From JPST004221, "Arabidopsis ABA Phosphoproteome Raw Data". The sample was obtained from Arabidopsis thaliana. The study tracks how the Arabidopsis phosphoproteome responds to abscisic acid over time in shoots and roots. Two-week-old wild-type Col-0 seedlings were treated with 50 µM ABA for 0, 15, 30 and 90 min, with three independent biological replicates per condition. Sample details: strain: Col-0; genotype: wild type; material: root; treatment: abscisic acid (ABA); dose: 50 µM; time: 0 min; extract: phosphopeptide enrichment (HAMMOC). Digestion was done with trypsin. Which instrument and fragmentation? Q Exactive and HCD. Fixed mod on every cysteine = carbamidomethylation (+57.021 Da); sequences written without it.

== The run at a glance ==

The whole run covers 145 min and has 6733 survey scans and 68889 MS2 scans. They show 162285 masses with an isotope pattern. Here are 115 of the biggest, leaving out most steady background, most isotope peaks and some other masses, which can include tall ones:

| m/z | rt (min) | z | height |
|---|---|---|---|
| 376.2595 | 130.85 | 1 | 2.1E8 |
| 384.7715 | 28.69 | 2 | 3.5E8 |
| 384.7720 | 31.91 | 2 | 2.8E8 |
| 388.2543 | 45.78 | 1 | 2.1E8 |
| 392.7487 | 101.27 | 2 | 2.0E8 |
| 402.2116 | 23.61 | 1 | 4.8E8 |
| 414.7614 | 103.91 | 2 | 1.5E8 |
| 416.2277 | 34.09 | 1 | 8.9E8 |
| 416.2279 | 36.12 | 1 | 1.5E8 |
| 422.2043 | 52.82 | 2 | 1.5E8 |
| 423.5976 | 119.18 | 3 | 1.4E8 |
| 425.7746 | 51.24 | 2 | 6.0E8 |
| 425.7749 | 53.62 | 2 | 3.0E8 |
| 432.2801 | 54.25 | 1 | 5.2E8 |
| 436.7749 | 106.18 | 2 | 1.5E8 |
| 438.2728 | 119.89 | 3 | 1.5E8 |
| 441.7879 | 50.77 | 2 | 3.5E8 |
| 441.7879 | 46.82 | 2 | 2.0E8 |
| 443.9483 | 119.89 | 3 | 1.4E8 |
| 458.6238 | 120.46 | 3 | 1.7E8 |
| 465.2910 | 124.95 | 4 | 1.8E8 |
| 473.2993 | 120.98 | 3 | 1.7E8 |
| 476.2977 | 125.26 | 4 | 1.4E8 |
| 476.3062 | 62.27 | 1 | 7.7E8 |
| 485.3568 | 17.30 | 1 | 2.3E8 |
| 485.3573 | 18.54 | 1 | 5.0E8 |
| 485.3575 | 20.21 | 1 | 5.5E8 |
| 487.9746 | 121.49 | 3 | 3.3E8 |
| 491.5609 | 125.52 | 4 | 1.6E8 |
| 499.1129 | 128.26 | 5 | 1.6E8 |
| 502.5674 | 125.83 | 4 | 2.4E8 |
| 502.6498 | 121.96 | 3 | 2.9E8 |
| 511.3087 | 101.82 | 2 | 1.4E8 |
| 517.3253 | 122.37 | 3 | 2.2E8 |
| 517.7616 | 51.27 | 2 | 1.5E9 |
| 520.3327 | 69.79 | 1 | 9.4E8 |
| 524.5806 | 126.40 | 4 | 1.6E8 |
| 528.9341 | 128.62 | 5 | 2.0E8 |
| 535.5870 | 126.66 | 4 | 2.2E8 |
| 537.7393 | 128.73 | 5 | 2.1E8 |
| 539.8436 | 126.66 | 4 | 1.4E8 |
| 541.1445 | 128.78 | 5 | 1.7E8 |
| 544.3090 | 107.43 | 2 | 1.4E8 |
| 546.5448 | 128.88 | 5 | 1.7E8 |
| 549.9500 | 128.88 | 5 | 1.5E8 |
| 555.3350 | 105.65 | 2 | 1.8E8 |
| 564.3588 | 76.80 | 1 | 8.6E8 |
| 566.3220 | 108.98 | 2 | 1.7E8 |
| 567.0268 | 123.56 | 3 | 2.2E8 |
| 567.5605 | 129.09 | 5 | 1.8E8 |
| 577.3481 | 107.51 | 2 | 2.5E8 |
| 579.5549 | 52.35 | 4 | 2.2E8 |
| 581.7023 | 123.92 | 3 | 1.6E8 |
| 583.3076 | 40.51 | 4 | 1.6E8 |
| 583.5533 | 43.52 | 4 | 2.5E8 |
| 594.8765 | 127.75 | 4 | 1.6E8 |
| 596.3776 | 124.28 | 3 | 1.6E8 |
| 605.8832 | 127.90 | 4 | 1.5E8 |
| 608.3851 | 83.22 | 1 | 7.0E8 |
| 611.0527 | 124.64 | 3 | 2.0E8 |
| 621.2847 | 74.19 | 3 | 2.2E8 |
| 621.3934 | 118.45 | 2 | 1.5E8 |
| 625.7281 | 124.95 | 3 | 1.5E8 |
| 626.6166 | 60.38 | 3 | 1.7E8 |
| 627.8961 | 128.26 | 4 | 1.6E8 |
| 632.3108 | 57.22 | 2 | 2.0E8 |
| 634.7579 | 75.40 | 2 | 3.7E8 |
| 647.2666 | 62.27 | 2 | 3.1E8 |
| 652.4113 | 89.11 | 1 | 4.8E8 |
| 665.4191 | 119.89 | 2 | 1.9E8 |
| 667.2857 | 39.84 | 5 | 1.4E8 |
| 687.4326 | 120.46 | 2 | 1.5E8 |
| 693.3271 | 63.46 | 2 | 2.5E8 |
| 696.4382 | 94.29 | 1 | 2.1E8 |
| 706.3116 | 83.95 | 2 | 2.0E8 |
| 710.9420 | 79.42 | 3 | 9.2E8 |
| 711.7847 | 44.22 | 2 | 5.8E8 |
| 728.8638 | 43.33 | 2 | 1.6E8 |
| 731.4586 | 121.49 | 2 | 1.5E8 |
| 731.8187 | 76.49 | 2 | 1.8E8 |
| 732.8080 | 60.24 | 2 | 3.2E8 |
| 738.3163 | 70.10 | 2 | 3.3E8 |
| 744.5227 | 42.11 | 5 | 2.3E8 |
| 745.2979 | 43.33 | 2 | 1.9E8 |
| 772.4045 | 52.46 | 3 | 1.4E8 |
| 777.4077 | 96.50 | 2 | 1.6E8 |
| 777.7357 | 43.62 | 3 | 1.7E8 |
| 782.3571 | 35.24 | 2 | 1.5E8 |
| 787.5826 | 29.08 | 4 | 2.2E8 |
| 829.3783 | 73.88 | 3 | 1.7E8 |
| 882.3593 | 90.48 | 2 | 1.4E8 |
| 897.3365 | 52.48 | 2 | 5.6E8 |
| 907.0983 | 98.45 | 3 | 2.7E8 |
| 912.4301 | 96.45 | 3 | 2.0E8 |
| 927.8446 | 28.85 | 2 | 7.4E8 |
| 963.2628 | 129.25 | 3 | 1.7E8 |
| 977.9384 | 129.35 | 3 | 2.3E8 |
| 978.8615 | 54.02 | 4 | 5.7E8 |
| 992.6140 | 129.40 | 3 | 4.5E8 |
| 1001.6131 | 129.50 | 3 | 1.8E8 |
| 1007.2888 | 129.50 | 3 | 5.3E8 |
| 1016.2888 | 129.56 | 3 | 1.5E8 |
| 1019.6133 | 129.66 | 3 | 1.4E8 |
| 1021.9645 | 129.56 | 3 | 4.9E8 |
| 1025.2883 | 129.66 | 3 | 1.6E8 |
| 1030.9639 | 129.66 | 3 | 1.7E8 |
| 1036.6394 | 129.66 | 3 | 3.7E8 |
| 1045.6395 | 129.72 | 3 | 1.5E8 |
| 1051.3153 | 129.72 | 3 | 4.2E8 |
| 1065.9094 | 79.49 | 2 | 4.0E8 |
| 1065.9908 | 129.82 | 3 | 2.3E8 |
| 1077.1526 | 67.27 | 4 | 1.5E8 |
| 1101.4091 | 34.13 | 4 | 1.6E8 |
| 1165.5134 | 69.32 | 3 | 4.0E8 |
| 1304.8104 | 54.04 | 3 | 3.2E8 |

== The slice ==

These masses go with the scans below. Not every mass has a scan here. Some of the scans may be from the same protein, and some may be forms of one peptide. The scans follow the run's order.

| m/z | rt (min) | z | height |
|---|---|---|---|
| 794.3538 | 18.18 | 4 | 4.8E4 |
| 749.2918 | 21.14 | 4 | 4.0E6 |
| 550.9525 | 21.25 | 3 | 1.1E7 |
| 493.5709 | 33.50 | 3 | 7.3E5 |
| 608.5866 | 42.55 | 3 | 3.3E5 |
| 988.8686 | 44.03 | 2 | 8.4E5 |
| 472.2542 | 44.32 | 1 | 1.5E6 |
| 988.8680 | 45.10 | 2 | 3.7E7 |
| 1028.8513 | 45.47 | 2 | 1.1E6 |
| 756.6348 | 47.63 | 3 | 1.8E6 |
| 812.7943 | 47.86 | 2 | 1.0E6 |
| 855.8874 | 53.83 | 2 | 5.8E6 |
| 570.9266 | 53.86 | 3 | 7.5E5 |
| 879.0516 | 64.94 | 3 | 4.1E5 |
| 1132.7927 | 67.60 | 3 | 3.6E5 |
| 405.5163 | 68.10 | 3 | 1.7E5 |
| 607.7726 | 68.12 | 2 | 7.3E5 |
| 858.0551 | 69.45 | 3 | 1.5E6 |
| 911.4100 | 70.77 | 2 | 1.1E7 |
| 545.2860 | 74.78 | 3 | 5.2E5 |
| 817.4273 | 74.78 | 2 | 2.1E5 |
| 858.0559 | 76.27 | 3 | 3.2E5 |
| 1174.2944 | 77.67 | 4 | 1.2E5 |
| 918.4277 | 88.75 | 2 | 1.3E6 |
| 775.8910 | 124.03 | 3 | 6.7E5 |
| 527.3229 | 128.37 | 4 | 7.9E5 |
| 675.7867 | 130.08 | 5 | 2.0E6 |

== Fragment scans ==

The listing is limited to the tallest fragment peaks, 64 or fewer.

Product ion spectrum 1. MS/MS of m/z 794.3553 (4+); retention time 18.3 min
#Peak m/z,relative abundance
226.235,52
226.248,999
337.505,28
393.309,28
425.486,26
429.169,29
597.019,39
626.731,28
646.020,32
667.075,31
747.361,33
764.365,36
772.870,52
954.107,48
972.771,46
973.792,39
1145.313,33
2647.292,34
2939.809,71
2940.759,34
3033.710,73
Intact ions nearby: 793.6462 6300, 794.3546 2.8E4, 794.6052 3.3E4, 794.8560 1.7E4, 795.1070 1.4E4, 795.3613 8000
Marked peaks: none
Assignment: not identified

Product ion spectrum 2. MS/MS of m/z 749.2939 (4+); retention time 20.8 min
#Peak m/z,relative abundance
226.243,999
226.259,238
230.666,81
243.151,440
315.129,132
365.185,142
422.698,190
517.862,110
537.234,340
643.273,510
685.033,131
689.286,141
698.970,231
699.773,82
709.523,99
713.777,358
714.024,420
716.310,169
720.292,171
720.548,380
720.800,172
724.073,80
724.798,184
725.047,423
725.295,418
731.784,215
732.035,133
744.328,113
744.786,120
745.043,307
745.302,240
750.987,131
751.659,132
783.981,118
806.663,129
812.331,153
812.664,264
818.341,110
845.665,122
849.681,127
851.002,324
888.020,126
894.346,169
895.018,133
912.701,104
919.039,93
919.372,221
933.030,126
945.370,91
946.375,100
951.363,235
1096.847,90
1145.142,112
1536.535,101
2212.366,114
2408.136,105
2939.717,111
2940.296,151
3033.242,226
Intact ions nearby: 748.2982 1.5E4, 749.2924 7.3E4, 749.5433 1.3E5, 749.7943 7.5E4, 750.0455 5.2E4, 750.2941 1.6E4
Marked peaks: none
Assignment: not identified

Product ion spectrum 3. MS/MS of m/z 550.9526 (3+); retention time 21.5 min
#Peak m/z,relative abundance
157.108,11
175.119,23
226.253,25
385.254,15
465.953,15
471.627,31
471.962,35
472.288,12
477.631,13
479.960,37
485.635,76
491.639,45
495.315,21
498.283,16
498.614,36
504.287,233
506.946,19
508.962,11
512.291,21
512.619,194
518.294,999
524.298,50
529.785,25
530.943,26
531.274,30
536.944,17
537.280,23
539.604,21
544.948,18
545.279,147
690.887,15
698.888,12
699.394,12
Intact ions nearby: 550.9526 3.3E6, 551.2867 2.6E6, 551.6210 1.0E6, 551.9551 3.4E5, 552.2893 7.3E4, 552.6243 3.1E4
Marked peaks: none
Assignment: no confident match

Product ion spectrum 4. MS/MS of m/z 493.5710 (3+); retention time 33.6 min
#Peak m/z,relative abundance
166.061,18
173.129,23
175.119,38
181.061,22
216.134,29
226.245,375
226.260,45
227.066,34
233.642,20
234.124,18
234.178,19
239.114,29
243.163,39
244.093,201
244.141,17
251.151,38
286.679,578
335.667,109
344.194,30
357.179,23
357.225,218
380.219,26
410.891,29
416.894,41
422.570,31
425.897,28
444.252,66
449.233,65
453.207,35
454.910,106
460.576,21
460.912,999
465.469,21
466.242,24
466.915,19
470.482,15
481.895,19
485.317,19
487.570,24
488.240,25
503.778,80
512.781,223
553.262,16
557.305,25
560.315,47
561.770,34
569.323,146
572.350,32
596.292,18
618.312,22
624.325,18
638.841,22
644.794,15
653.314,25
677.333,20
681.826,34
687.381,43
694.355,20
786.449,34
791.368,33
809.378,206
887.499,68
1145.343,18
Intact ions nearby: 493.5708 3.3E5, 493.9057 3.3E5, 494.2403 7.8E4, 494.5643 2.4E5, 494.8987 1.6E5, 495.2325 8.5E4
Marked peaks: 175.119 -> y1 +R | 335.667 -> y5 2+ | 561.770 -> y9 2+ | 618.312 -> y10 2+ +L | 244.093 -> b2 +DQ | 357.179 -> b3 +L | 694.355 -> b6 +HTV | 809.378 -> b7 +D | 244.141 -> y2-H3PO4 | 357.225 -> y3-H3PO4 | 485.317 -> y4-H3PO4 | 243.163 -> y4-H3PO4 2+ | 572.350 -> y5-H3PO4 | 286.679 -> y5-H3PO4 2+ | 687.381 -> y6-H3PO4 | 344.194 -> y6-H3PO4 2+ | 786.449 -> y7-H3PO4 | 887.499 -> y8-H3PO4 | 444.252 -> y8-H3PO4 2+ | 512.781 -> y9-H3PO4 2+ | 553.262 -> y9-NH3 2+ | 569.323 -> y10-H3PO4 2+ | 227.066 -> b2-NH3 | 677.333 -> b6-NH3 | 791.368 -> b7-H2O | 460.912 -> parent-H3PO4 3+ | 487.570 -> parent-H2O 3+ | 216.134 -> internal SK | 239.114 -> internal HT | 251.151 -> internal LH | 453.207 -> internal HTVD
Assignment: DQLHTVDSKLS[+79.9663]R 0.98
Source protein: Endoplasmic reticulum transmembrane protein (At1g11905, A0A178WH31)

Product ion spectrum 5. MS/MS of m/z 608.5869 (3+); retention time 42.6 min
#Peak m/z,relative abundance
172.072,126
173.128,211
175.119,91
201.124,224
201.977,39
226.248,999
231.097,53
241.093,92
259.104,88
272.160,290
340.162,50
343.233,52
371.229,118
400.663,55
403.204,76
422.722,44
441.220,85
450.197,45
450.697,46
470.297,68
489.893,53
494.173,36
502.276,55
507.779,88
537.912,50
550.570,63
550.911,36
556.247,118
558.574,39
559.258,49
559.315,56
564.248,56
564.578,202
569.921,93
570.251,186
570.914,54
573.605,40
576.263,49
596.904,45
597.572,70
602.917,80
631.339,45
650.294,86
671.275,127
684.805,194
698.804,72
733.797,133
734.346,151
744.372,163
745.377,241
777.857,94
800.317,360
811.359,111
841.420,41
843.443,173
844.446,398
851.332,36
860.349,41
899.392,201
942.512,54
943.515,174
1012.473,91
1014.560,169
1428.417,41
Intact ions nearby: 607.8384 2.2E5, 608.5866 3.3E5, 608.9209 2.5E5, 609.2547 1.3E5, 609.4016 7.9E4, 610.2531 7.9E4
Marked peaks: 175.119 -> y1 +R | 441.220 -> y3 +HE | 556.247 -> y4 +D | 671.275 -> y5 +D | 800.317 -> y6 +E | 400.663 -> y6 2+ | 899.392 -> y7 +V | 450.197 -> y7 2+ | 1012.473 -> y8 +L | 650.294 -> y11 2+ +GTE | 733.797 -> y12 2+ +S[+79.9663] | 172.072 -> b2 +NG | 259.104 -> b3 +S | 684.805 -> y12-H3PO4 2+ | 734.346 -> y13-H3PO4 2+ | 777.857 -> y14-H3PO4 2+ | 241.093 -> b3-H2O | 340.162 -> b4-H2O | 602.917 -> parent-NH3 3+ | 450.697 -> y7 2+ iso1
Assignment: NGSVS[+79.9663]GTELVEDDHER 0.95
Source protein: hypothetical protein (AT9943_LOCUS19289, A0A7G2FEZ6)

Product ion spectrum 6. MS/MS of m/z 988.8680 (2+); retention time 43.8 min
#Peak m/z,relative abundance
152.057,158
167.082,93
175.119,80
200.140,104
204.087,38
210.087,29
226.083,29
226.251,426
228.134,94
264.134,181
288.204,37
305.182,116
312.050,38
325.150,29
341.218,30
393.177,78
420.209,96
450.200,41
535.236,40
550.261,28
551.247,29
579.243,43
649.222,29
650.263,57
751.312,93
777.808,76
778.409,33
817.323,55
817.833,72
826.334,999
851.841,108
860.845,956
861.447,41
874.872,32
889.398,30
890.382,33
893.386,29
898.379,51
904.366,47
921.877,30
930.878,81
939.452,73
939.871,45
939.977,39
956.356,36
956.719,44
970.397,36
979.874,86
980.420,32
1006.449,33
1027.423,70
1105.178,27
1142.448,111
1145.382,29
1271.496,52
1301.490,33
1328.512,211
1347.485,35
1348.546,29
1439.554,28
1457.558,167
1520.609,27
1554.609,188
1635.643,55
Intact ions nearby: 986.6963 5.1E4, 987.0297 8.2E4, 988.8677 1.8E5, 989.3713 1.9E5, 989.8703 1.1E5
Marked peaks: 305.182 -> y3 +GTK | 420.209 -> y4 +D | 535.236 -> y5 +D | 650.263 -> y6 +D | 751.312 -> y7 +T | 898.379 -> y8 +F | 1027.423 -> y9 +E | 1142.448 -> y10 +D | 1271.496 -> y11 +E | 1328.512 -> y12 +G | 1457.558 -> y13 +E | 1554.609 -> y14 +P | 777.808 -> y14 2+ | 826.334 -> y15 2+ +P | 649.222 -> b6 | 1439.554 -> y13-H2O | 817.323 -> y15-H2O 2+ | 860.845 -> y16-H3PO4 2+ | 904.366 -> y17-H3PO4 2+ | 325.150 -> b4-H3PO4 | 551.247 -> b6-H3PO4 | 939.871 -> parent-H3PO4 2+
Assignment: ASS[+79.9663]PPEGEDEFTDDDGTK 0.95
Source protein: hypothetical protein (AT9943_LOCUS19289, A0A7G2FEZ6)

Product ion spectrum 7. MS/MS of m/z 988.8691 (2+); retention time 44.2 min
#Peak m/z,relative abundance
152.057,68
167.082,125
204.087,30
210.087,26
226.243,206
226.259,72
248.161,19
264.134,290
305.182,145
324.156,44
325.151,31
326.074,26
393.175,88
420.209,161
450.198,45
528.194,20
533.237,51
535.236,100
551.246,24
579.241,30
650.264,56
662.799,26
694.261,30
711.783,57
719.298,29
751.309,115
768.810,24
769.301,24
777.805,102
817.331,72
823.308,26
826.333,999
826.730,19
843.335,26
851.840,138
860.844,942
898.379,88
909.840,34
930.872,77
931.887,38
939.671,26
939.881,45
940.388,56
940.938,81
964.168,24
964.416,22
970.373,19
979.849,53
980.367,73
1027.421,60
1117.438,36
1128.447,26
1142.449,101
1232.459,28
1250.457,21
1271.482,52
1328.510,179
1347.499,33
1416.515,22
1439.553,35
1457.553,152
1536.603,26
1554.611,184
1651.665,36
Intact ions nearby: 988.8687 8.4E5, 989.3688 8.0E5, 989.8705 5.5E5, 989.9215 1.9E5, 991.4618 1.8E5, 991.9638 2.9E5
Same precursor as scan 6 and at about the same time. Recurring here: that scan's y9, y10, y11, y12, y13, y14, y14 2+ and y15 2+.
Marked peaks: 248.161 -> y2 +TK | 305.182 -> y3 +G | 420.209 -> y4 +D | 535.236 -> y5 +D | 650.264 -> y6 +D | 751.309 -> y7 +T | 898.379 -> y8 +F | 1027.421 -> y9 +E | 1142.449 -> y10 +D | 1271.482 -> y11 +E | 1328.510 -> y12 +G | 1457.553 -> y13 +E | 1554.611 -> y14 +P | 777.805 -> y14 2+ | 1651.665 -> y15 +P | 826.333 -> y15 2+ | 909.840 -> y16 2+ +S[+79.9663] | 326.074 -> b3 +ASS[+79.9663] | 1439.553 -> y13-H2O | 1536.603 -> y14-H2O | 768.810 -> y14-H2O 2+ | 769.301 -> y14-NH3 2+ | 817.331 -> y15-H2O 2+ | 860.844 -> y16-H3PO4 2+ | 325.151 -> b4-H3PO4 | 551.246 -> b6-H3PO4 | 1128.447 -> b11-H3PO4 | 939.881 -> parent-H3PO4 2+ | 324.156 -> internal PPE | 528.194 -> internal PEGED | 940.388 -> parent-H3PO4 2+ iso1
Assignment: ASS[+79.9663]PPEGEDEFTDDDGTK 0.95
Source protein: hypothetical protein (AT9943_LOCUS19289, A0A7G2FEZ6)

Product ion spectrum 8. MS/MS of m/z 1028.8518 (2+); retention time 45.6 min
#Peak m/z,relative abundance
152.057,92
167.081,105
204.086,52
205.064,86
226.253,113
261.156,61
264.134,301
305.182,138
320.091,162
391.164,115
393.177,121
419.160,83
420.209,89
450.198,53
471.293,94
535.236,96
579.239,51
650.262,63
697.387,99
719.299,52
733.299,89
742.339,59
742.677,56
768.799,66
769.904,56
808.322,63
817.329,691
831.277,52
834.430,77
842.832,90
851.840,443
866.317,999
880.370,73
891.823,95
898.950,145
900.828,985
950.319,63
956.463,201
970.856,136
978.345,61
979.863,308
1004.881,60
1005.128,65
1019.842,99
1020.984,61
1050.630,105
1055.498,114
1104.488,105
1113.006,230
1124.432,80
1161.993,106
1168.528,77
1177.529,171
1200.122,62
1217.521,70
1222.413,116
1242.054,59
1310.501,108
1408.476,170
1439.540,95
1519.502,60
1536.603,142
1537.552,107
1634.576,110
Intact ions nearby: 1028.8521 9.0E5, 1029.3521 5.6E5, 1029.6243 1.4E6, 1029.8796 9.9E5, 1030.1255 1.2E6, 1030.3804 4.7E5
Compared with scan 7, the neutral mass is about 79.97 Da heavier. Recurring here: scan 7's y3, y4, y5 and y6. Moved by the same mass: that scan's y7 to 831.277, y8 to 978.345, y10 to 1222.413, y12 to 1408.476, y14 to 1634.576.
Marked peaks: 305.182 -> y3 +GTK | 420.209 -> y4 +D | 535.236 -> y5 +D | 650.262 -> y6 +D | 831.277 -> y7 +T[+79.9663] | 978.345 -> y8 +F | 1222.413 -> y10 +DE | 1408.476 -> y12 +GE | 1634.576 -> y14 +PE | 866.317 -> y15 2+ +P | 950.319 -> b9 | 733.299 -> y7-H3PO4 | 880.370 -> y8-H3PO4 | 1124.432 -> y10-H3PO4 | 1310.501 -> y12-H3PO4 | 1439.540 -> y13-H3PO4 | 1519.502 -> y13-H2O | 1536.603 -> y14-H3PO4 | 768.799 -> y14-H3PO4 2+ | 817.329 -> y15-H3PO4 2+ | 900.828 -> y16-H3PO4 2+ | 979.863 -> parent-H3PO4 2+ | 1019.842 -> parent-H2O 2+
Assignment: ASS[+79.9663]PPEGEDEFT[+79.9663]DDDGTK 0.90; else AS[+79.9663]SPPEGEDEFT[+79.9663]DDDGTK 0.05
The fragments leave the site open.
Source protein: hypothetical protein (AT9943_LOCUS19289, A0A7G2FEZ6)

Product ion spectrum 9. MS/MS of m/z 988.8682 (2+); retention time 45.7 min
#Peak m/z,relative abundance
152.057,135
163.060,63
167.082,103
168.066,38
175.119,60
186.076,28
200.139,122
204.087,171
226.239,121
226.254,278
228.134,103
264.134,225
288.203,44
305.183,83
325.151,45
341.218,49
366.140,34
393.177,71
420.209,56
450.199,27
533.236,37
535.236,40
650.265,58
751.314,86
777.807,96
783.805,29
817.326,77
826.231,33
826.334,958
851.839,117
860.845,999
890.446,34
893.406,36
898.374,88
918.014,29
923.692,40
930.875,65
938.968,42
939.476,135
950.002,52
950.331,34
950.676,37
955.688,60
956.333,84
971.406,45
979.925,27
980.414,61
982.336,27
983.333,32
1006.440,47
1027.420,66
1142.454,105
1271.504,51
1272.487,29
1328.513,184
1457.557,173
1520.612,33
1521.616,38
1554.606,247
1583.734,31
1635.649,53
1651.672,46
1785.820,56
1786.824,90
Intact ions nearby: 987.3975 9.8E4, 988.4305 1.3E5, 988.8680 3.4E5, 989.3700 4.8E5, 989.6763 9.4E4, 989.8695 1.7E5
The same precursor as scan 6, but 2 min later. Recurring here: that scan's y9, y10, y11, y12, y13, y14, y14 2+ and y15 2+.
Marked peaks: 305.183 -> y3 +GTK | 420.209 -> y4 +D | 535.236 -> y5 +D | 650.265 -> y6 +D | 751.314 -> y7 +T | 898.374 -> y8 +F | 1027.420 -> y9 +E | 1142.454 -> y10 +D | 1271.504 -> y11 +E | 1328.513 -> y12 +G | 1457.557 -> y13 +E | 1554.606 -> y14 +P | 777.807 -> y14 2+ | 1651.672 -> y15 +P | 826.334 -> y15 2+ | 817.326 -> y15-H2O 2+ | 860.845 -> y16-H3PO4 2+ | 325.151 -> b4-H3PO4
Assignment: ASS[+79.9663]PPEGEDEFTDDDGTK 0.95; else AS[+79.9663]SPPEGEDEFTDDDGTK 0.05
The fragments leave the site open.
Source protein: hypothetical protein (AT9943_LOCUS19289, A0A7G2FEZ6)

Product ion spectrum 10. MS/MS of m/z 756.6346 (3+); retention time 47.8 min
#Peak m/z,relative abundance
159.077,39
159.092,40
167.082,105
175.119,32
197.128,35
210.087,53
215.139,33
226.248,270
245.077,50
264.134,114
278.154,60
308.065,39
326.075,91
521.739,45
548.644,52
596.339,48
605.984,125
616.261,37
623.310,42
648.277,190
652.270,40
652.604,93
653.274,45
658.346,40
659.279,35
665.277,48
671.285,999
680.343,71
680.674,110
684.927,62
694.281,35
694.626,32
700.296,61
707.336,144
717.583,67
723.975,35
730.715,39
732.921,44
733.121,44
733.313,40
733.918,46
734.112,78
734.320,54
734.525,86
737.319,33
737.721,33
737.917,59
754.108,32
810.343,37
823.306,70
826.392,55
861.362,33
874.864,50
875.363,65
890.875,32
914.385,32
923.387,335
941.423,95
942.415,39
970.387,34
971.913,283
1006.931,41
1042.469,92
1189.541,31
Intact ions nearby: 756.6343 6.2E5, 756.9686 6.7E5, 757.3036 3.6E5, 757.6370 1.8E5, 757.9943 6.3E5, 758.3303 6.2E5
Relative to scan 8, the neutral mass is about 211.19 Da heavier. Moved by the same mass, divided by the ion's charge: that scan's y7 to 1042.469 (y9 here), y8 to 1189.541 (y10 here), y15 2+ to 971.913 (y17 2+ here).
Marked peaks: 596.339 -> y5 | 826.392 -> y7 +DD | 941.423 -> y8 +D | 1042.469 -> y9 +T | 521.739 -> y9 2+ | 1189.541 -> y10 +F | 810.343 -> y14 2+ | 874.864 -> y15 2+ +E | 923.387 -> y16 2+ +P | 971.913 -> y17 2+ +P | 648.277 -> y17 3+ | 159.077 -> b2 +AS | 326.075 -> b3 +S[+79.9663] | 914.385 -> y16-H2O 2+ | 308.065 -> b3-H2O | 723.975 -> parent-H3PO4 3+ | 875.363 -> y15 2+ iso1
Assignment: ASS[+79.9663]PPEGEDEFTDDDGTKYK 0.95
Source protein: hypothetical protein (AT9943_LOCUS19289, A0A7G2FEZ6)

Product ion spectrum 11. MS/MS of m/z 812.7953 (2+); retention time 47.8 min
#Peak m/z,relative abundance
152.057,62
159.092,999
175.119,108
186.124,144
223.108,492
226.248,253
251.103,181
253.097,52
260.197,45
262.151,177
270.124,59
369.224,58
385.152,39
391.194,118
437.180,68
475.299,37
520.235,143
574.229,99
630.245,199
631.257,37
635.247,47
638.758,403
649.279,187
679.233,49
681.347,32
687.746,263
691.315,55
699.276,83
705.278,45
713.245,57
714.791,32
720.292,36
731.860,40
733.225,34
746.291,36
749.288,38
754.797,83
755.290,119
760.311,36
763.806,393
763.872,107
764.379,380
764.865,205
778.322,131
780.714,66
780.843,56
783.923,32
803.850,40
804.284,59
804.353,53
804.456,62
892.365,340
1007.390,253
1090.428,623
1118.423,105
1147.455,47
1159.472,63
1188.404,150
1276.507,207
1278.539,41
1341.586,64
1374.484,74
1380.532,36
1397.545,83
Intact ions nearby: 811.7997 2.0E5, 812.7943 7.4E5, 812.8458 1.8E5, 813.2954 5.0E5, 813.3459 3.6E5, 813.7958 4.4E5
Marked peaks: 175.119 -> y1 +R | 262.151 -> y2 +S | 391.194 -> y3 +E | 520.235 -> y4 +E | 649.279 -> y5 +E | 778.322 -> y6 +E | 892.365 -> y7 +N | 1007.390 -> y8 +D | 1188.404 -> y9 +T[+79.9663] | 1374.484 -> y10 +W | 687.746 -> y10 2+ | 251.103 -> b2 +SY | 437.180 -> b3 +W | 733.225 -> b5 +T[+79.9663]D | 760.311 -> y6-H2O | 1090.428 -> y9-H3PO4 | 1276.507 -> y10-H3PO4 | 638.758 -> y10-H3PO4 2+ | 679.233 -> y10-NH3 2+ | 720.292 -> y11-H3PO4 2+ | 635.247 -> b5-H3PO4 | 749.288 -> b6-H3PO4 | 223.108 -> a2 | 763.806 -> parent-H3PO4 2+ | 804.284 -> parent-NH3 2+ | 159.092 -> immonium W
Assignment: SYWT[+79.9663]DNEEEESR 0.99
Source protein: P-loop NTPase domain-containing protein LPA1 homolog 2 (At3g45090, Q93ZS1)

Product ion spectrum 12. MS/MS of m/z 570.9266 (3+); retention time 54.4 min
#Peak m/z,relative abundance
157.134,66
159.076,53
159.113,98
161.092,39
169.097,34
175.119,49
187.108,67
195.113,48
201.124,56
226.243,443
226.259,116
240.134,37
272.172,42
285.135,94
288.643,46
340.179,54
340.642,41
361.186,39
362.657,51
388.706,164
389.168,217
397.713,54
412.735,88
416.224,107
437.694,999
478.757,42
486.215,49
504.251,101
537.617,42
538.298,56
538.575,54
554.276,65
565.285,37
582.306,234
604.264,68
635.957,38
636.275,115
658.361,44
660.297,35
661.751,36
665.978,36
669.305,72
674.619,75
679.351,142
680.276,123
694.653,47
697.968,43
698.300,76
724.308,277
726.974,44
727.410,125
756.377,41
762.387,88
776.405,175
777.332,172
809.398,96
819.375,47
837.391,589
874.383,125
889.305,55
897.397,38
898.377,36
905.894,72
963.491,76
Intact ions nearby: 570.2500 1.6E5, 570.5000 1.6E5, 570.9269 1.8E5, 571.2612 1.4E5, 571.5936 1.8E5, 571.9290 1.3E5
Marked peaks: 175.119 -> y1 +R | 416.224 -> y4 +PSG | 680.276 -> y6 +PS[+79.9663] | 340.642 -> y6 2+ | 777.332 -> y7 +P | 389.168 -> y7 2+ | 874.383 -> y8 +P | 437.694 -> y8 2+ | 724.308 -> b8 | 837.391 -> b9 +L | 679.351 -> y7-H3PO4 | 340.179 -> y7-H3PO4 2+ | 776.405 -> y8-H3PO4 | 388.706 -> y8-H3PO4 2+ | 819.375 -> b9-H2O | 809.398 -> a9 | 169.097 -> internal PA | 195.113 -> internal PP
Assignment: SPAPPCGGLPPPS[+79.9663]PSGR 0.90
Source protein: Probable transcription factor PosF21 (POSF21, Q04088)

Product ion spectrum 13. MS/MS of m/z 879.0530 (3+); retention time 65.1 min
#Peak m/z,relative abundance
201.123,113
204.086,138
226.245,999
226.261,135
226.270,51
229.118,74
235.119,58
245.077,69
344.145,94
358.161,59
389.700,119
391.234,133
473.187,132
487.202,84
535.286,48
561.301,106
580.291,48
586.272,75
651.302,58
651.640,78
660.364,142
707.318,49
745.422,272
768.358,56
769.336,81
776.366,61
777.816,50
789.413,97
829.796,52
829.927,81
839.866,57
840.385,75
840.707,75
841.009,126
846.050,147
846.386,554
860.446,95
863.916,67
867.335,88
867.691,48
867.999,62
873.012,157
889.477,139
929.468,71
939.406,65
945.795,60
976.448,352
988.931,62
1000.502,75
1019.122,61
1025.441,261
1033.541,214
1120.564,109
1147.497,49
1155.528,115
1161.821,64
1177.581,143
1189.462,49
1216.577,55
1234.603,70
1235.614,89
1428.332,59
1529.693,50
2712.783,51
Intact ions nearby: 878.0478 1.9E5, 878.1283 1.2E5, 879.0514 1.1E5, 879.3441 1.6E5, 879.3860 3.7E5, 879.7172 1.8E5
Marked peaks: 561.301 -> y5 | 660.364 -> y6 +V | 789.413 -> y7 +E | 860.446 -> y8 +A | 1025.441 -> y18 2+ | 229.118 -> b2 +VE | 344.145 -> b3 +D | 473.187 -> b4 +E | 586.272 -> b5 +L | 769.336 -> b13 2+ | 929.468 -> y9-H3PO4 | 1000.502 -> y10-H3PO4 | 1216.577 -> y12-H3PO4 | 976.448 -> y18-H3PO4 2+ | 939.406 -> b17-H3PO4 2+ | 988.931 -> b18-H3PO4 2+ | 201.123 -> a2 | 846.386 -> parent-H3PO4 3+ | 358.161 -> internal DEL | 487.202 -> internal EDEL
Assignment: VEDELPHEDEKTDAS[+79.9663]AEVSELGR 0.99
Source protein: hypothetical protein (AT9943_LOCUS19289, A0A7G2FEZ6)

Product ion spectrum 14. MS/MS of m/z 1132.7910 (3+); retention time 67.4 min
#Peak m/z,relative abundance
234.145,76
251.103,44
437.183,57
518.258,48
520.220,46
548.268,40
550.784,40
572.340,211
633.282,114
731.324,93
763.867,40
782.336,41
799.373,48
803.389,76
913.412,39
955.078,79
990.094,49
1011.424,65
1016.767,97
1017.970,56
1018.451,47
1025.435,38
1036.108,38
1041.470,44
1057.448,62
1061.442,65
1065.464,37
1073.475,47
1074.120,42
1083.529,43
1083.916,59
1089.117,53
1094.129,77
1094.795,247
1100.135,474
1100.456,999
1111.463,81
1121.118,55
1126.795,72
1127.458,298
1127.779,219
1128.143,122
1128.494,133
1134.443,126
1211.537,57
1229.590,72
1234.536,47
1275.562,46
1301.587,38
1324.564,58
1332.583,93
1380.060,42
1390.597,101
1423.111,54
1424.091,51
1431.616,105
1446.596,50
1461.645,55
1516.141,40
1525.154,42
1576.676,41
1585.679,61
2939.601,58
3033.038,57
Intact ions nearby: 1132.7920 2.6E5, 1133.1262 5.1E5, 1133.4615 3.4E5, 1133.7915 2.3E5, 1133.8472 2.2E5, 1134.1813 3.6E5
Marked peaks: 234.145 -> y2 +SK | 548.268 -> y5 +NEA | 799.373 -> y7 +NH | 913.412 -> y8 +N | 1041.470 -> y9 +Q | 1128.494 -> y10 +S | 1461.645 -> y13 +SM[+15.9949]V | 731.324 -> y13 2+ | 1275.562 -> y22 2+ | 1332.583 -> y23 2+ +N | 251.103 -> b2 +SY | 437.183 -> b3 +W | 782.336 -> y7-NH3 | 1073.475 -> y19-NH3 2+ | 1431.616 -> y25-H3PO4 2+ | 520.220 -> b4-H3PO4 | 1100.135 -> parent-H3PO4 3+ | 1111.463 -> parent-CH4SO 3+ | 1126.795 -> parent-H2O 3+
Assignment: SYWT[+79.9663]DNEEEESRDTISM[+15.9949]VSQNNHNEASK 0.70; else SYWTDNEEEES[+79.9663]RDTISM[+15.9949]VSQNNHNEASK 0.15; else something unlisted 0.15
The fragments leave the site open.
Source protein: P-loop NTPase domain-containing protein LPA1 homolog 2 (At3g45090, Q93ZS1)

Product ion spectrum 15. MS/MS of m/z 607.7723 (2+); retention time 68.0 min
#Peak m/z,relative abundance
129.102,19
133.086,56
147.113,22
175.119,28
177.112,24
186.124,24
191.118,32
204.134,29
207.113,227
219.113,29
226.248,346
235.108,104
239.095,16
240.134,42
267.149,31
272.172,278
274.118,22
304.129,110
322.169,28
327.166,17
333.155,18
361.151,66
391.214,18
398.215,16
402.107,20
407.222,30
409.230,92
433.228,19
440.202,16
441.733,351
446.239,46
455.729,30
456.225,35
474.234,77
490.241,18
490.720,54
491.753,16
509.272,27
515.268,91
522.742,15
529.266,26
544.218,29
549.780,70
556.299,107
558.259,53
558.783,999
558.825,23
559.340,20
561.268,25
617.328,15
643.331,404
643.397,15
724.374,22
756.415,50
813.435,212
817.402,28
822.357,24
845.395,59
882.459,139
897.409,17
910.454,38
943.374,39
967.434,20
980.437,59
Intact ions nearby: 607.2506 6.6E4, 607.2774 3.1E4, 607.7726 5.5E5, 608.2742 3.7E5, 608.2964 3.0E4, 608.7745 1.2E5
Marked peaks: 175.119 -> y1 +R | 272.172 -> y2 +P | 409.230 -> y3 +H | 556.299 -> y4 +F | 643.331 -> y5 +S | 322.169 -> y5 2+ | 756.415 -> y6 +L | 813.435 -> y7 +G | 407.222 -> y7 2+ | 980.437 -> y8 +S[+79.9663] | 490.720 -> y8 2+ | 235.108 -> b2 +SF | 402.107 -> b3 +S[+79.9663] | 943.374 -> b8 | 398.215 -> y7-H2O 2+ | 882.459 -> y8-H3PO4 | 441.733 -> y8-H3PO4 2+ | 515.268 -> y9-H3PO4 2+ | 304.129 -> b3-H3PO4 | 361.151 -> b4-H3PO4 | 474.234 -> b5-H3PO4 | 561.268 -> b6-H3PO4 | 845.395 -> b8-H3PO4 | 207.113 -> a2 | 558.783 -> parent-H3PO4 2+
Assignment: SFS[+79.9663]GLSFHPR 0.99
Source protein: Phosphate transporter PHO1 homolog 10 (PHO1-H10, Q6R8G0)

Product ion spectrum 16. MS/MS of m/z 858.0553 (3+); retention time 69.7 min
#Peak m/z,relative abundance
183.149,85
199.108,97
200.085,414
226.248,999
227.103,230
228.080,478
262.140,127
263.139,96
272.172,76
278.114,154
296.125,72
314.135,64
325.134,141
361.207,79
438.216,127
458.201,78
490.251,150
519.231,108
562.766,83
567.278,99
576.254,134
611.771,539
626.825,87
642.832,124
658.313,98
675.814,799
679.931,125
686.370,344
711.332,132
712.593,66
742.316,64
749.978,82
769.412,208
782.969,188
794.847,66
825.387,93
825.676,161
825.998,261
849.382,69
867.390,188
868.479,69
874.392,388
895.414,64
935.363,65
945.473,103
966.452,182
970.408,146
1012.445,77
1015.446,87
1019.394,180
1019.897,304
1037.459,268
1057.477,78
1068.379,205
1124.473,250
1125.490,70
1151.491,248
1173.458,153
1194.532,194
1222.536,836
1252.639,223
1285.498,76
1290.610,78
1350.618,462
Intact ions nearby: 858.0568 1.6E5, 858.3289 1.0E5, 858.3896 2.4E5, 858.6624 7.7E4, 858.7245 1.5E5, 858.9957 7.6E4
Marked peaks: 262.140 -> y2 +DK | 361.207 -> y3 +V | 490.251 -> y4 +E | 686.370 -> y6 +PV | 867.390 -> y7 +T[+79.9663] | 966.452 -> y8 +V | 562.766 -> y10 2+ +SA | 1350.618 -> y12 +PE | 675.814 -> y12 2+ | 711.332 -> y13 2+ +A | 458.201 -> b4 | 658.313 -> b6 +LS | 874.392 -> b8 +SE | 1037.459 -> b9 +Y | 519.231 -> b9 2+ | 1151.491 -> b10 +N | 576.254 -> b10 2+ | 1222.536 -> b11 +A | 611.771 -> b11 2+ | 769.412 -> y7-H3PO4 | 849.382 -> y7-H2O | 868.479 -> y8-H3PO4 | 1252.639 -> y12-H3PO4 | 626.825 -> y12-H3PO4 2+ | 794.847 -> b15-H2O 2+ | 1057.477 -> b20-H3PO4 2+ | 825.387 -> parent-H3PO4 3+ | 199.108 -> internal PE-CO | 227.103 -> internal PE | 278.114 -> internal YN | 296.125 -> internal PES-H2O | 314.135 -> internal PES
Assignment: RGEDLSSEYNAPESAVT[+79.9663]PVEVDK 0.99
Source protein: hypothetical protein (AT9943_LOCUS19289, A0A7G2FEZ6)

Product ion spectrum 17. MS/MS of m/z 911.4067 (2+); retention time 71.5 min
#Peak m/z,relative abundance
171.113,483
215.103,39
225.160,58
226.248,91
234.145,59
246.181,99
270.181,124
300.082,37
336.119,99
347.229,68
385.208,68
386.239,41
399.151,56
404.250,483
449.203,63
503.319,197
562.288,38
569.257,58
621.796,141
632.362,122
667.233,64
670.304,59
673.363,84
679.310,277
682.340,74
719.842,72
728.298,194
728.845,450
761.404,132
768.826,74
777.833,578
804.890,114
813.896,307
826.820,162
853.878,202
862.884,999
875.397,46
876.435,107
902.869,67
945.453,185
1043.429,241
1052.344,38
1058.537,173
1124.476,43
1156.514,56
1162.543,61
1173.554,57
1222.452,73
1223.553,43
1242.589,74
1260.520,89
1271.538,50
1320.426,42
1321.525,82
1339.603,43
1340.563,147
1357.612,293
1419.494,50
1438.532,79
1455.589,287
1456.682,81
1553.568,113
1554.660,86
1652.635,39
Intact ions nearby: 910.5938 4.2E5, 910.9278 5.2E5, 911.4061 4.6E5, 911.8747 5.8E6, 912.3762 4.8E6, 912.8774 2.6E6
Marked peaks: 1260.520 -> y12 | 336.119 -> b3 +DYG | 449.203 -> b4 +L | 562.288 -> b5 +I | 875.397 -> y9-H2O | 1162.543 -> y12-H3PO4
Assignment: DYGLIS[+79.9663]TVSSNAGSSQR 0.60; else DYGLISTVS[+79.9663]SNAGSSQR 0.05; else DYGLISTVSSNAGSS[+79.9663]QR 0.05; else DYGLISTVSSNAGS[+79.9663]SQR 0.05; else something unlisted 0.25
The fragments leave the site open.
Source protein: hypothetical protein (AT9943_LOCUS14487, A0A7G2EV87), if the peptide is right

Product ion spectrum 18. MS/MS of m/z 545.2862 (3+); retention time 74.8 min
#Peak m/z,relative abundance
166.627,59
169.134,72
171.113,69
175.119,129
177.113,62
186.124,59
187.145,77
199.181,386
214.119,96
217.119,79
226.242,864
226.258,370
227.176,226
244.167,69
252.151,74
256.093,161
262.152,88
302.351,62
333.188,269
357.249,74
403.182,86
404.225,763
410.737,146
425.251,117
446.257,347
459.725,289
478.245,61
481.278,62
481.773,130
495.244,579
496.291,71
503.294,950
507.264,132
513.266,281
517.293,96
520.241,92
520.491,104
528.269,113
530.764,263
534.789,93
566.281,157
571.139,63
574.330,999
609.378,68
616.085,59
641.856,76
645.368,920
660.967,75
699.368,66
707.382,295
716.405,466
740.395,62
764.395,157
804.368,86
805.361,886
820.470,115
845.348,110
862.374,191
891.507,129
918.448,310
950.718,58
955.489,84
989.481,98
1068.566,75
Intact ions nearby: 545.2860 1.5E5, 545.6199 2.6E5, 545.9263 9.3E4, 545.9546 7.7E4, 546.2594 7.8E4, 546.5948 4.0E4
Marked peaks: 175.119 -> y1 +R | 262.152 -> y2 +S | 333.188 -> y3 +A | 404.225 -> y4 +A | 503.294 -> y5 +V | 252.151 -> y5 2+ | 574.330 -> y6 +A | 645.368 -> y7 +A | 716.405 -> y8 +A | 805.361 -> b8 | 403.182 -> b8 2+ | 918.448 -> b9 +L | 459.725 -> b9 2+ | 989.481 -> b10 +A | 495.244 -> b10 2+ | 530.764 -> b11 2+ +A | 566.281 -> b12 2+ +A | 707.382 -> b8-H3PO4 | 820.470 -> b9-H3PO4 | 410.737 -> b9-H3PO4 2+ | 891.507 -> b10-H3PO4 | 446.257 -> b10-H3PO4 2+ | 481.773 -> b11-H3PO4 2+ | 517.293 -> b12-H3PO4 2+ | 171.113 -> internal AV | 186.124 -> internal NV-CO | 214.119 -> internal NV | 481.278 -> internal PGAALA
Assignment: S[+79.9663]NVKPGAALAAAVAASR 0.99
Source protein: hypothetical protein (AT9943_LOCUS14487, A0A7G2EV87)

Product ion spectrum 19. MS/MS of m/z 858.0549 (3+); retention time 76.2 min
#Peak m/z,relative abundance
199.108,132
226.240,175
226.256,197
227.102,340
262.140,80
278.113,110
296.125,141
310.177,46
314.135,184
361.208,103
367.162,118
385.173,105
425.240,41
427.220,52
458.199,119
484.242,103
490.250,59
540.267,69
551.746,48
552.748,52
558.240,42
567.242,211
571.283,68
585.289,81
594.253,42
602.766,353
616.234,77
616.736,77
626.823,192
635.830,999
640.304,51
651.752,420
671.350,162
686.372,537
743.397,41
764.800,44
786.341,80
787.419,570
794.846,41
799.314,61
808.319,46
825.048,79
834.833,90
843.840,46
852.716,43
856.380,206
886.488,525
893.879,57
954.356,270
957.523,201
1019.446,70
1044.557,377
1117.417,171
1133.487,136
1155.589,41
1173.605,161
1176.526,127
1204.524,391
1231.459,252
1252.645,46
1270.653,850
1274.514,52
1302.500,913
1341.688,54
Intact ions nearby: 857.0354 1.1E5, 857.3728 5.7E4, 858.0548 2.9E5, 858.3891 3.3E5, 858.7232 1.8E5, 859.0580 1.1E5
Same precursor as scan 16, but 7 min later. A modification may sit on another residue here, which would move the fragments between the two sites. Shared peaks include scan 16's b4, y2, y3, y4 and y6.
Marked peaks: 262.140 -> y2 +DK | 361.208 -> y3 +V | 490.250 -> y4 +E | 686.372 -> y6 +PV | 787.419 -> y7 +T | 886.488 -> y8 +V | 957.523 -> y9 +A | 1044.557 -> y10 +S | 1173.605 -> y11 +E | 1270.653 -> y12 +P | 635.830 -> y12 2+ | 1341.688 -> y13 +A | 671.350 -> y13 2+ | 458.199 -> b4 | 571.283 -> b5 +L | 954.356 -> b8 +S[+79.9663]SE | 1117.417 -> b9 +Y | 1231.459 -> b10 +N | 616.234 -> b10 2+ | 1302.500 -> b11 +A | 651.752 -> b11 2+ | 764.800 -> b13 2+ +PE | 808.319 -> b14 2+ +S | 843.840 -> b15 2+ +A | 1155.589 -> y11-H2O | 1252.645 -> y12-H2O | 626.823 -> y12-H2O 2+ | 640.304 -> b6-H3PO4 | 856.380 -> b8-H3PO4 | 1019.446 -> b9-H3PO4 | 1133.487 -> b10-H3PO4 | 567.242 -> b10-H3PO4 2+ | 1204.524 -> b11-H3PO4 | 602.766 -> b11-H3PO4 2+ | 799.314 -> b14-H2O 2+ | 794.846 -> b15-H3PO4 2+ | 834.833 -> b15-H2O 2+ | 199.108 -> internal TP | 227.102 -> internal PE | 278.113 -> internal YN | 296.125 -> internal PES-H2O | 314.135 -> internal PES | 385.173 -> internal APES | 425.240 -> internal PVEV | 427.220 -> internal TPVE | 484.242 -> internal PESAV | 540.267 -> internal PVEVD | 585.289 -> internal PESAVT | 616.736 -> b10 2+ iso1
Assignment: RGEDLS[+79.9663]SEYNAPESAVTPVEVDK 0.70; else RGEDLSS[+79.9663]EYNAPESAVTPVEVDK 0.25
The fragments leave the site open.
Source protein: hypothetical protein (AT9943_LOCUS19289, A0A7G2FEZ6)

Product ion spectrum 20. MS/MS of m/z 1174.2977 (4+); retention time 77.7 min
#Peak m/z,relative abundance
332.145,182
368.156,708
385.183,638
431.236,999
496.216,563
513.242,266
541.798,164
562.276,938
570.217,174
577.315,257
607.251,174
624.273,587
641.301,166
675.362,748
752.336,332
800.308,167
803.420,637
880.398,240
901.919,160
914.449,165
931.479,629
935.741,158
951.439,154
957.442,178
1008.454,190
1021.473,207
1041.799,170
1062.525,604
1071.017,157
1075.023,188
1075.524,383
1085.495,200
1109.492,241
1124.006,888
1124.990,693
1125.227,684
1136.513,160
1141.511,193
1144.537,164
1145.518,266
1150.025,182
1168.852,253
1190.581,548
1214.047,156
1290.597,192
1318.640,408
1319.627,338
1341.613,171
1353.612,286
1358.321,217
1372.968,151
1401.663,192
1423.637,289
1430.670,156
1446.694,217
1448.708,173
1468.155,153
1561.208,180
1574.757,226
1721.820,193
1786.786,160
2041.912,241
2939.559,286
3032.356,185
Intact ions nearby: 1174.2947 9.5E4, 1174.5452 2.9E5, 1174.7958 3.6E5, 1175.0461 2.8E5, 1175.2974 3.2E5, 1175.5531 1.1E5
Marked peaks: 431.236 -> y3 +QQR | 562.276 -> y4 +M | 675.362 -> y5 +L | 803.420 -> y6 +Q | 931.479 -> y7 +Q | 1062.525 -> y8 +M | 1190.581 -> y9 +Q | 1318.640 -> y10 +Q | 1446.694 -> y11 +Q | 1574.757 -> y12 +Q | 1721.820 -> y13 +F | 1071.017 -> y16 2+ +QYQ | 368.156 -> b3 +[-17.0265]-QQQ | 496.216 -> b4 +Q | 624.273 -> b5 +Q | 752.336 -> b6 +Q | 880.398 -> b7 +Q | 1008.454 -> b8 +Q | 1136.513 -> b9 +Q | 957.442 -> b15 2+ | 2041.912 -> b16 +Q | 1021.473 -> b16 2+ | 1085.495 -> b17 2+ +Q | 1341.613 -> b21 2+ | 914.449 -> y7-NH3 | 607.251 -> b5-NH3 | 385.183 -> internal QQQ | 513.242 -> internal QQQQ
Assignment: [-17.0265]-QQQQQQQQQQQHQQQQQQQQQYQFQQQQMQQLMQQR 0.99
Source protein: Probable transcription factor PosF21 (POSF21, Q04088)

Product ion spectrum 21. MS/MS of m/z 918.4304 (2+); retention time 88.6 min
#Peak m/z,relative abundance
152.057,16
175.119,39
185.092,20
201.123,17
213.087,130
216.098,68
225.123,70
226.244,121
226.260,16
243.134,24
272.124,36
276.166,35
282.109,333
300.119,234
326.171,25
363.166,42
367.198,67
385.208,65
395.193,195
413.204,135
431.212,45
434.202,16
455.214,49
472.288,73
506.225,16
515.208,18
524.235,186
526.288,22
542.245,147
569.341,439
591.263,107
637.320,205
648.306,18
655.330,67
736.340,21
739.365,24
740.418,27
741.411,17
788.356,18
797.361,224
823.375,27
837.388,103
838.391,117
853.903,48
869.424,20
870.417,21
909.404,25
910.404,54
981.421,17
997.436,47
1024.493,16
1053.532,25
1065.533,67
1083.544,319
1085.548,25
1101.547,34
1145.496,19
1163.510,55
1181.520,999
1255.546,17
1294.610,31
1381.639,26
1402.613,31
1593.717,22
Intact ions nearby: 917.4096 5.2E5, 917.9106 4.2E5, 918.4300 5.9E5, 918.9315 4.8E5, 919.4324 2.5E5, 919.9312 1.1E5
Marked peaks: 175.119 -> y1 +R | 276.166 -> y2 +T | 472.288 -> y4 +PV | 569.341 -> y5 +P | 736.340 -> y6 +S[+79.9663] | 823.375 -> y7 +S | 910.404 -> y8 +S | 997.436 -> y9 +S | 1181.520 -> y11 +PS | 591.263 -> y11 2+ | 1294.610 -> y12 +L | 1381.639 -> y13 +S | 1593.717 -> y15 +PD | 797.361 -> y15 2+ | 853.903 -> y16 2+ +L | 243.134 -> b2 +[+42.0106]-SL | 455.214 -> b4 +PD | 542.245 -> b5 +S | 655.330 -> b6 +L | 1083.544 -> y11-H3PO4 | 1163.510 -> y11-H2O | 788.356 -> y15-H2O 2+ | 225.123 -> b2-H2O | 524.235 -> b5-H2O | 637.320 -> b6-H2O | 185.092 -> internal PS | 201.123 -> internal SL | 213.087 -> internal PD | 272.124 -> internal PSS | 282.109 -> internal PDS-H2O | 300.119 -> internal PDS | 326.171 -> internal LPD | 385.208 -> internal SLPS | 413.204 -> internal LPDS
Assignment: [+42.0106]-SLPDSLPSSSSS[+79.9663]PPVTR 0.98
Source protein: E3 ubiquitin-protein ligase APD2 (APD2, Q6DBH0)

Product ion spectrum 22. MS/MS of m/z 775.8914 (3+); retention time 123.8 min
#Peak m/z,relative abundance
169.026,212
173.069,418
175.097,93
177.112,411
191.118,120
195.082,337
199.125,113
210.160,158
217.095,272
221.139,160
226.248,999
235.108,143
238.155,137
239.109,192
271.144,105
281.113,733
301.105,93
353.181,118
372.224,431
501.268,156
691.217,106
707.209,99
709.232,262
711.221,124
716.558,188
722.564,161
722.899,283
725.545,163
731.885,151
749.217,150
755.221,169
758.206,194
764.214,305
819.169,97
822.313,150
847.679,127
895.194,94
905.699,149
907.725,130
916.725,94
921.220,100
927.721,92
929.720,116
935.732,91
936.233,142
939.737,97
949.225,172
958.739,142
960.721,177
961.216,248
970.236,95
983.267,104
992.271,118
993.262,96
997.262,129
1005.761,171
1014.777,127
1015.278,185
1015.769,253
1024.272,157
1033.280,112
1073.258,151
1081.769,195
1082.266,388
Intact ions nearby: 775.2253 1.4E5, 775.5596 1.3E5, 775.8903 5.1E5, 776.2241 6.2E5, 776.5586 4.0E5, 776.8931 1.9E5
Marked peaks: none
Assignment: no confident match

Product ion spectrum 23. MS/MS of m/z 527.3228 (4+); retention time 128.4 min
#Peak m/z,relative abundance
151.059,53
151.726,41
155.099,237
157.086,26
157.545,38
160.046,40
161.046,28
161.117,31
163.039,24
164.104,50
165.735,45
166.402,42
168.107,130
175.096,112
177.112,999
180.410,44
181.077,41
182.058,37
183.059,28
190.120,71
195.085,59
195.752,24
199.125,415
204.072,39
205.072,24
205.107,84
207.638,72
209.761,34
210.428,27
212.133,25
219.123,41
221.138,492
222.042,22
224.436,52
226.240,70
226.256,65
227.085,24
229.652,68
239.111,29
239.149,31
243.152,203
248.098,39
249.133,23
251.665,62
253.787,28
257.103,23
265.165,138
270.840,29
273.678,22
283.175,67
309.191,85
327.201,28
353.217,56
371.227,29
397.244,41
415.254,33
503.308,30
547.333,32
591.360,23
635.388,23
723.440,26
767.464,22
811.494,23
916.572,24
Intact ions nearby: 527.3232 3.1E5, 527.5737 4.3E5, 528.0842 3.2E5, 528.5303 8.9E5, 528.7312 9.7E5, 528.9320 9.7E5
Marked peaks: none
Assignment: no peptide assigned

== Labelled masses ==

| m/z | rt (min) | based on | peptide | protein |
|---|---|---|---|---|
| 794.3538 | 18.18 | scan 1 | unknown | - |
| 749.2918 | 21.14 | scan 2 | unknown | - |
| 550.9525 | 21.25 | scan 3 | unknown | - |
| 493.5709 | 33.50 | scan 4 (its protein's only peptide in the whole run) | DQLHTVDSKLS[+79.9663]R | Endoplasmic reticulum transmembrane protein (A0A178WH31) (rests on one peptide) |
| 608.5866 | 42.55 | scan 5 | NGSVS[+79.9663]GTELVEDDHER | hypothetical protein (A0A7G2FEZ6) |
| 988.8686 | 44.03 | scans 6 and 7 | ASS[+79.9663]PPEGEDEFTDDDGTK | hypothetical protein (A0A7G2FEZ6) |
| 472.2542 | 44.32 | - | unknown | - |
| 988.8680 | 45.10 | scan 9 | ASS[+79.9663]PPEGEDEFTDDDGTK (site uncertain) | hypothetical protein (A0A7G2FEZ6) |
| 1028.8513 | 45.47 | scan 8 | ASS[+79.9663]PPEGEDEFT[+79.9663]DDDGTK (site uncertain) | hypothetical protein (A0A7G2FEZ6) |
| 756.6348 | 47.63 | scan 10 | ASS[+79.9663]PPEGEDEFTDDDGTKYK | hypothetical protein (A0A7G2FEZ6) |
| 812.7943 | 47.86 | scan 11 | SYWT[+79.9663]DNEEEESR | At3g45090 |
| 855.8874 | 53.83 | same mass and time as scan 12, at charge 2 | SPAPPCGGLPPPS[+79.9663]PSGR | POSF21 |
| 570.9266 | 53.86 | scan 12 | SPAPPCGGLPPPS[+79.9663]PSGR | POSF21 |
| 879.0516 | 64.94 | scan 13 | VEDELPHEDEKTDAS[+79.9663]AEVSELGR | hypothetical protein (A0A7G2FEZ6) |
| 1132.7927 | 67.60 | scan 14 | SYWT[+79.9663]DNEEEESRDTISM[+15.9949]VSQNNHNEASK (site uncertain) | At3g45090 |
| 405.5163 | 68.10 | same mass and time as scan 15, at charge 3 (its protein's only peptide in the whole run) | SFS[+79.9663]GLSFHPR | PHO1-H10 (rests on one peptide) |
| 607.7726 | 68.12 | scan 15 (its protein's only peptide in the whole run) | SFS[+79.9663]GLSFHPR | PHO1-H10 (rests on one peptide) |
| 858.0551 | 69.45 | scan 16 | RGEDLSSEYNAPESAVT[+79.9663]PVEVDK | hypothetical protein (A0A7G2FEZ6) |
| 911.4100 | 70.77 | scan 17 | DYGLIS[+79.9663]TVSSNAGSSQR (uncertain) | hypothetical protein (A0A7G2EV87), if the peptide is right |
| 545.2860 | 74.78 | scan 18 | S[+79.9663]NVKPGAALAAAVAASR | hypothetical protein (A0A7G2EV87) |
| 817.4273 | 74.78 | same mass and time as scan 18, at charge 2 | S[+79.9663]NVKPGAALAAAVAASR | hypothetical protein (A0A7G2EV87) |
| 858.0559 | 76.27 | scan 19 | RGEDLS[+79.9663]SEYNAPESAVTPVEVDK (site uncertain) | hypothetical protein (A0A7G2FEZ6) |
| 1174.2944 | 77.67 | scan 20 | [-17.0265]-QQQQQQQQQQQHQQQQQQQQQYQFQQQQMQQLMQQR | POSF21 |
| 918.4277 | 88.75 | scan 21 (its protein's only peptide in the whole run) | [+42.0106]-SLPDSLPSSSSS[+79.9663]PPVTR | APD2 (rests on one peptide) |
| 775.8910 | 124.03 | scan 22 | unknown | - |
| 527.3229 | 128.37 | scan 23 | unknown | - |
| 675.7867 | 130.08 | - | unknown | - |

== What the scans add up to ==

- Scans 5, 6, 7, 8, 9, 10, 13, 16 and 19: 5 peptides of hypothetical protein (AT9943_LOCUS19289, A0A7G2FEZ6). These scans cover residues 138-173, 817-839 and 1322-1344 of its 1553 residues.
- Scans 11 and 14: 2 peptides of P-loop NTPase domain-containing protein LPA1 homolog 2 (At3g45090, Q93ZS1). These scans cover residues 614-641 of its 717 residues.
- Scans 12 and 20: 2 peptides of Probable transcription factor PosF21 (POSF21, Q04088). These scans cover residues 6-22 and 342-377 of its 398 residues.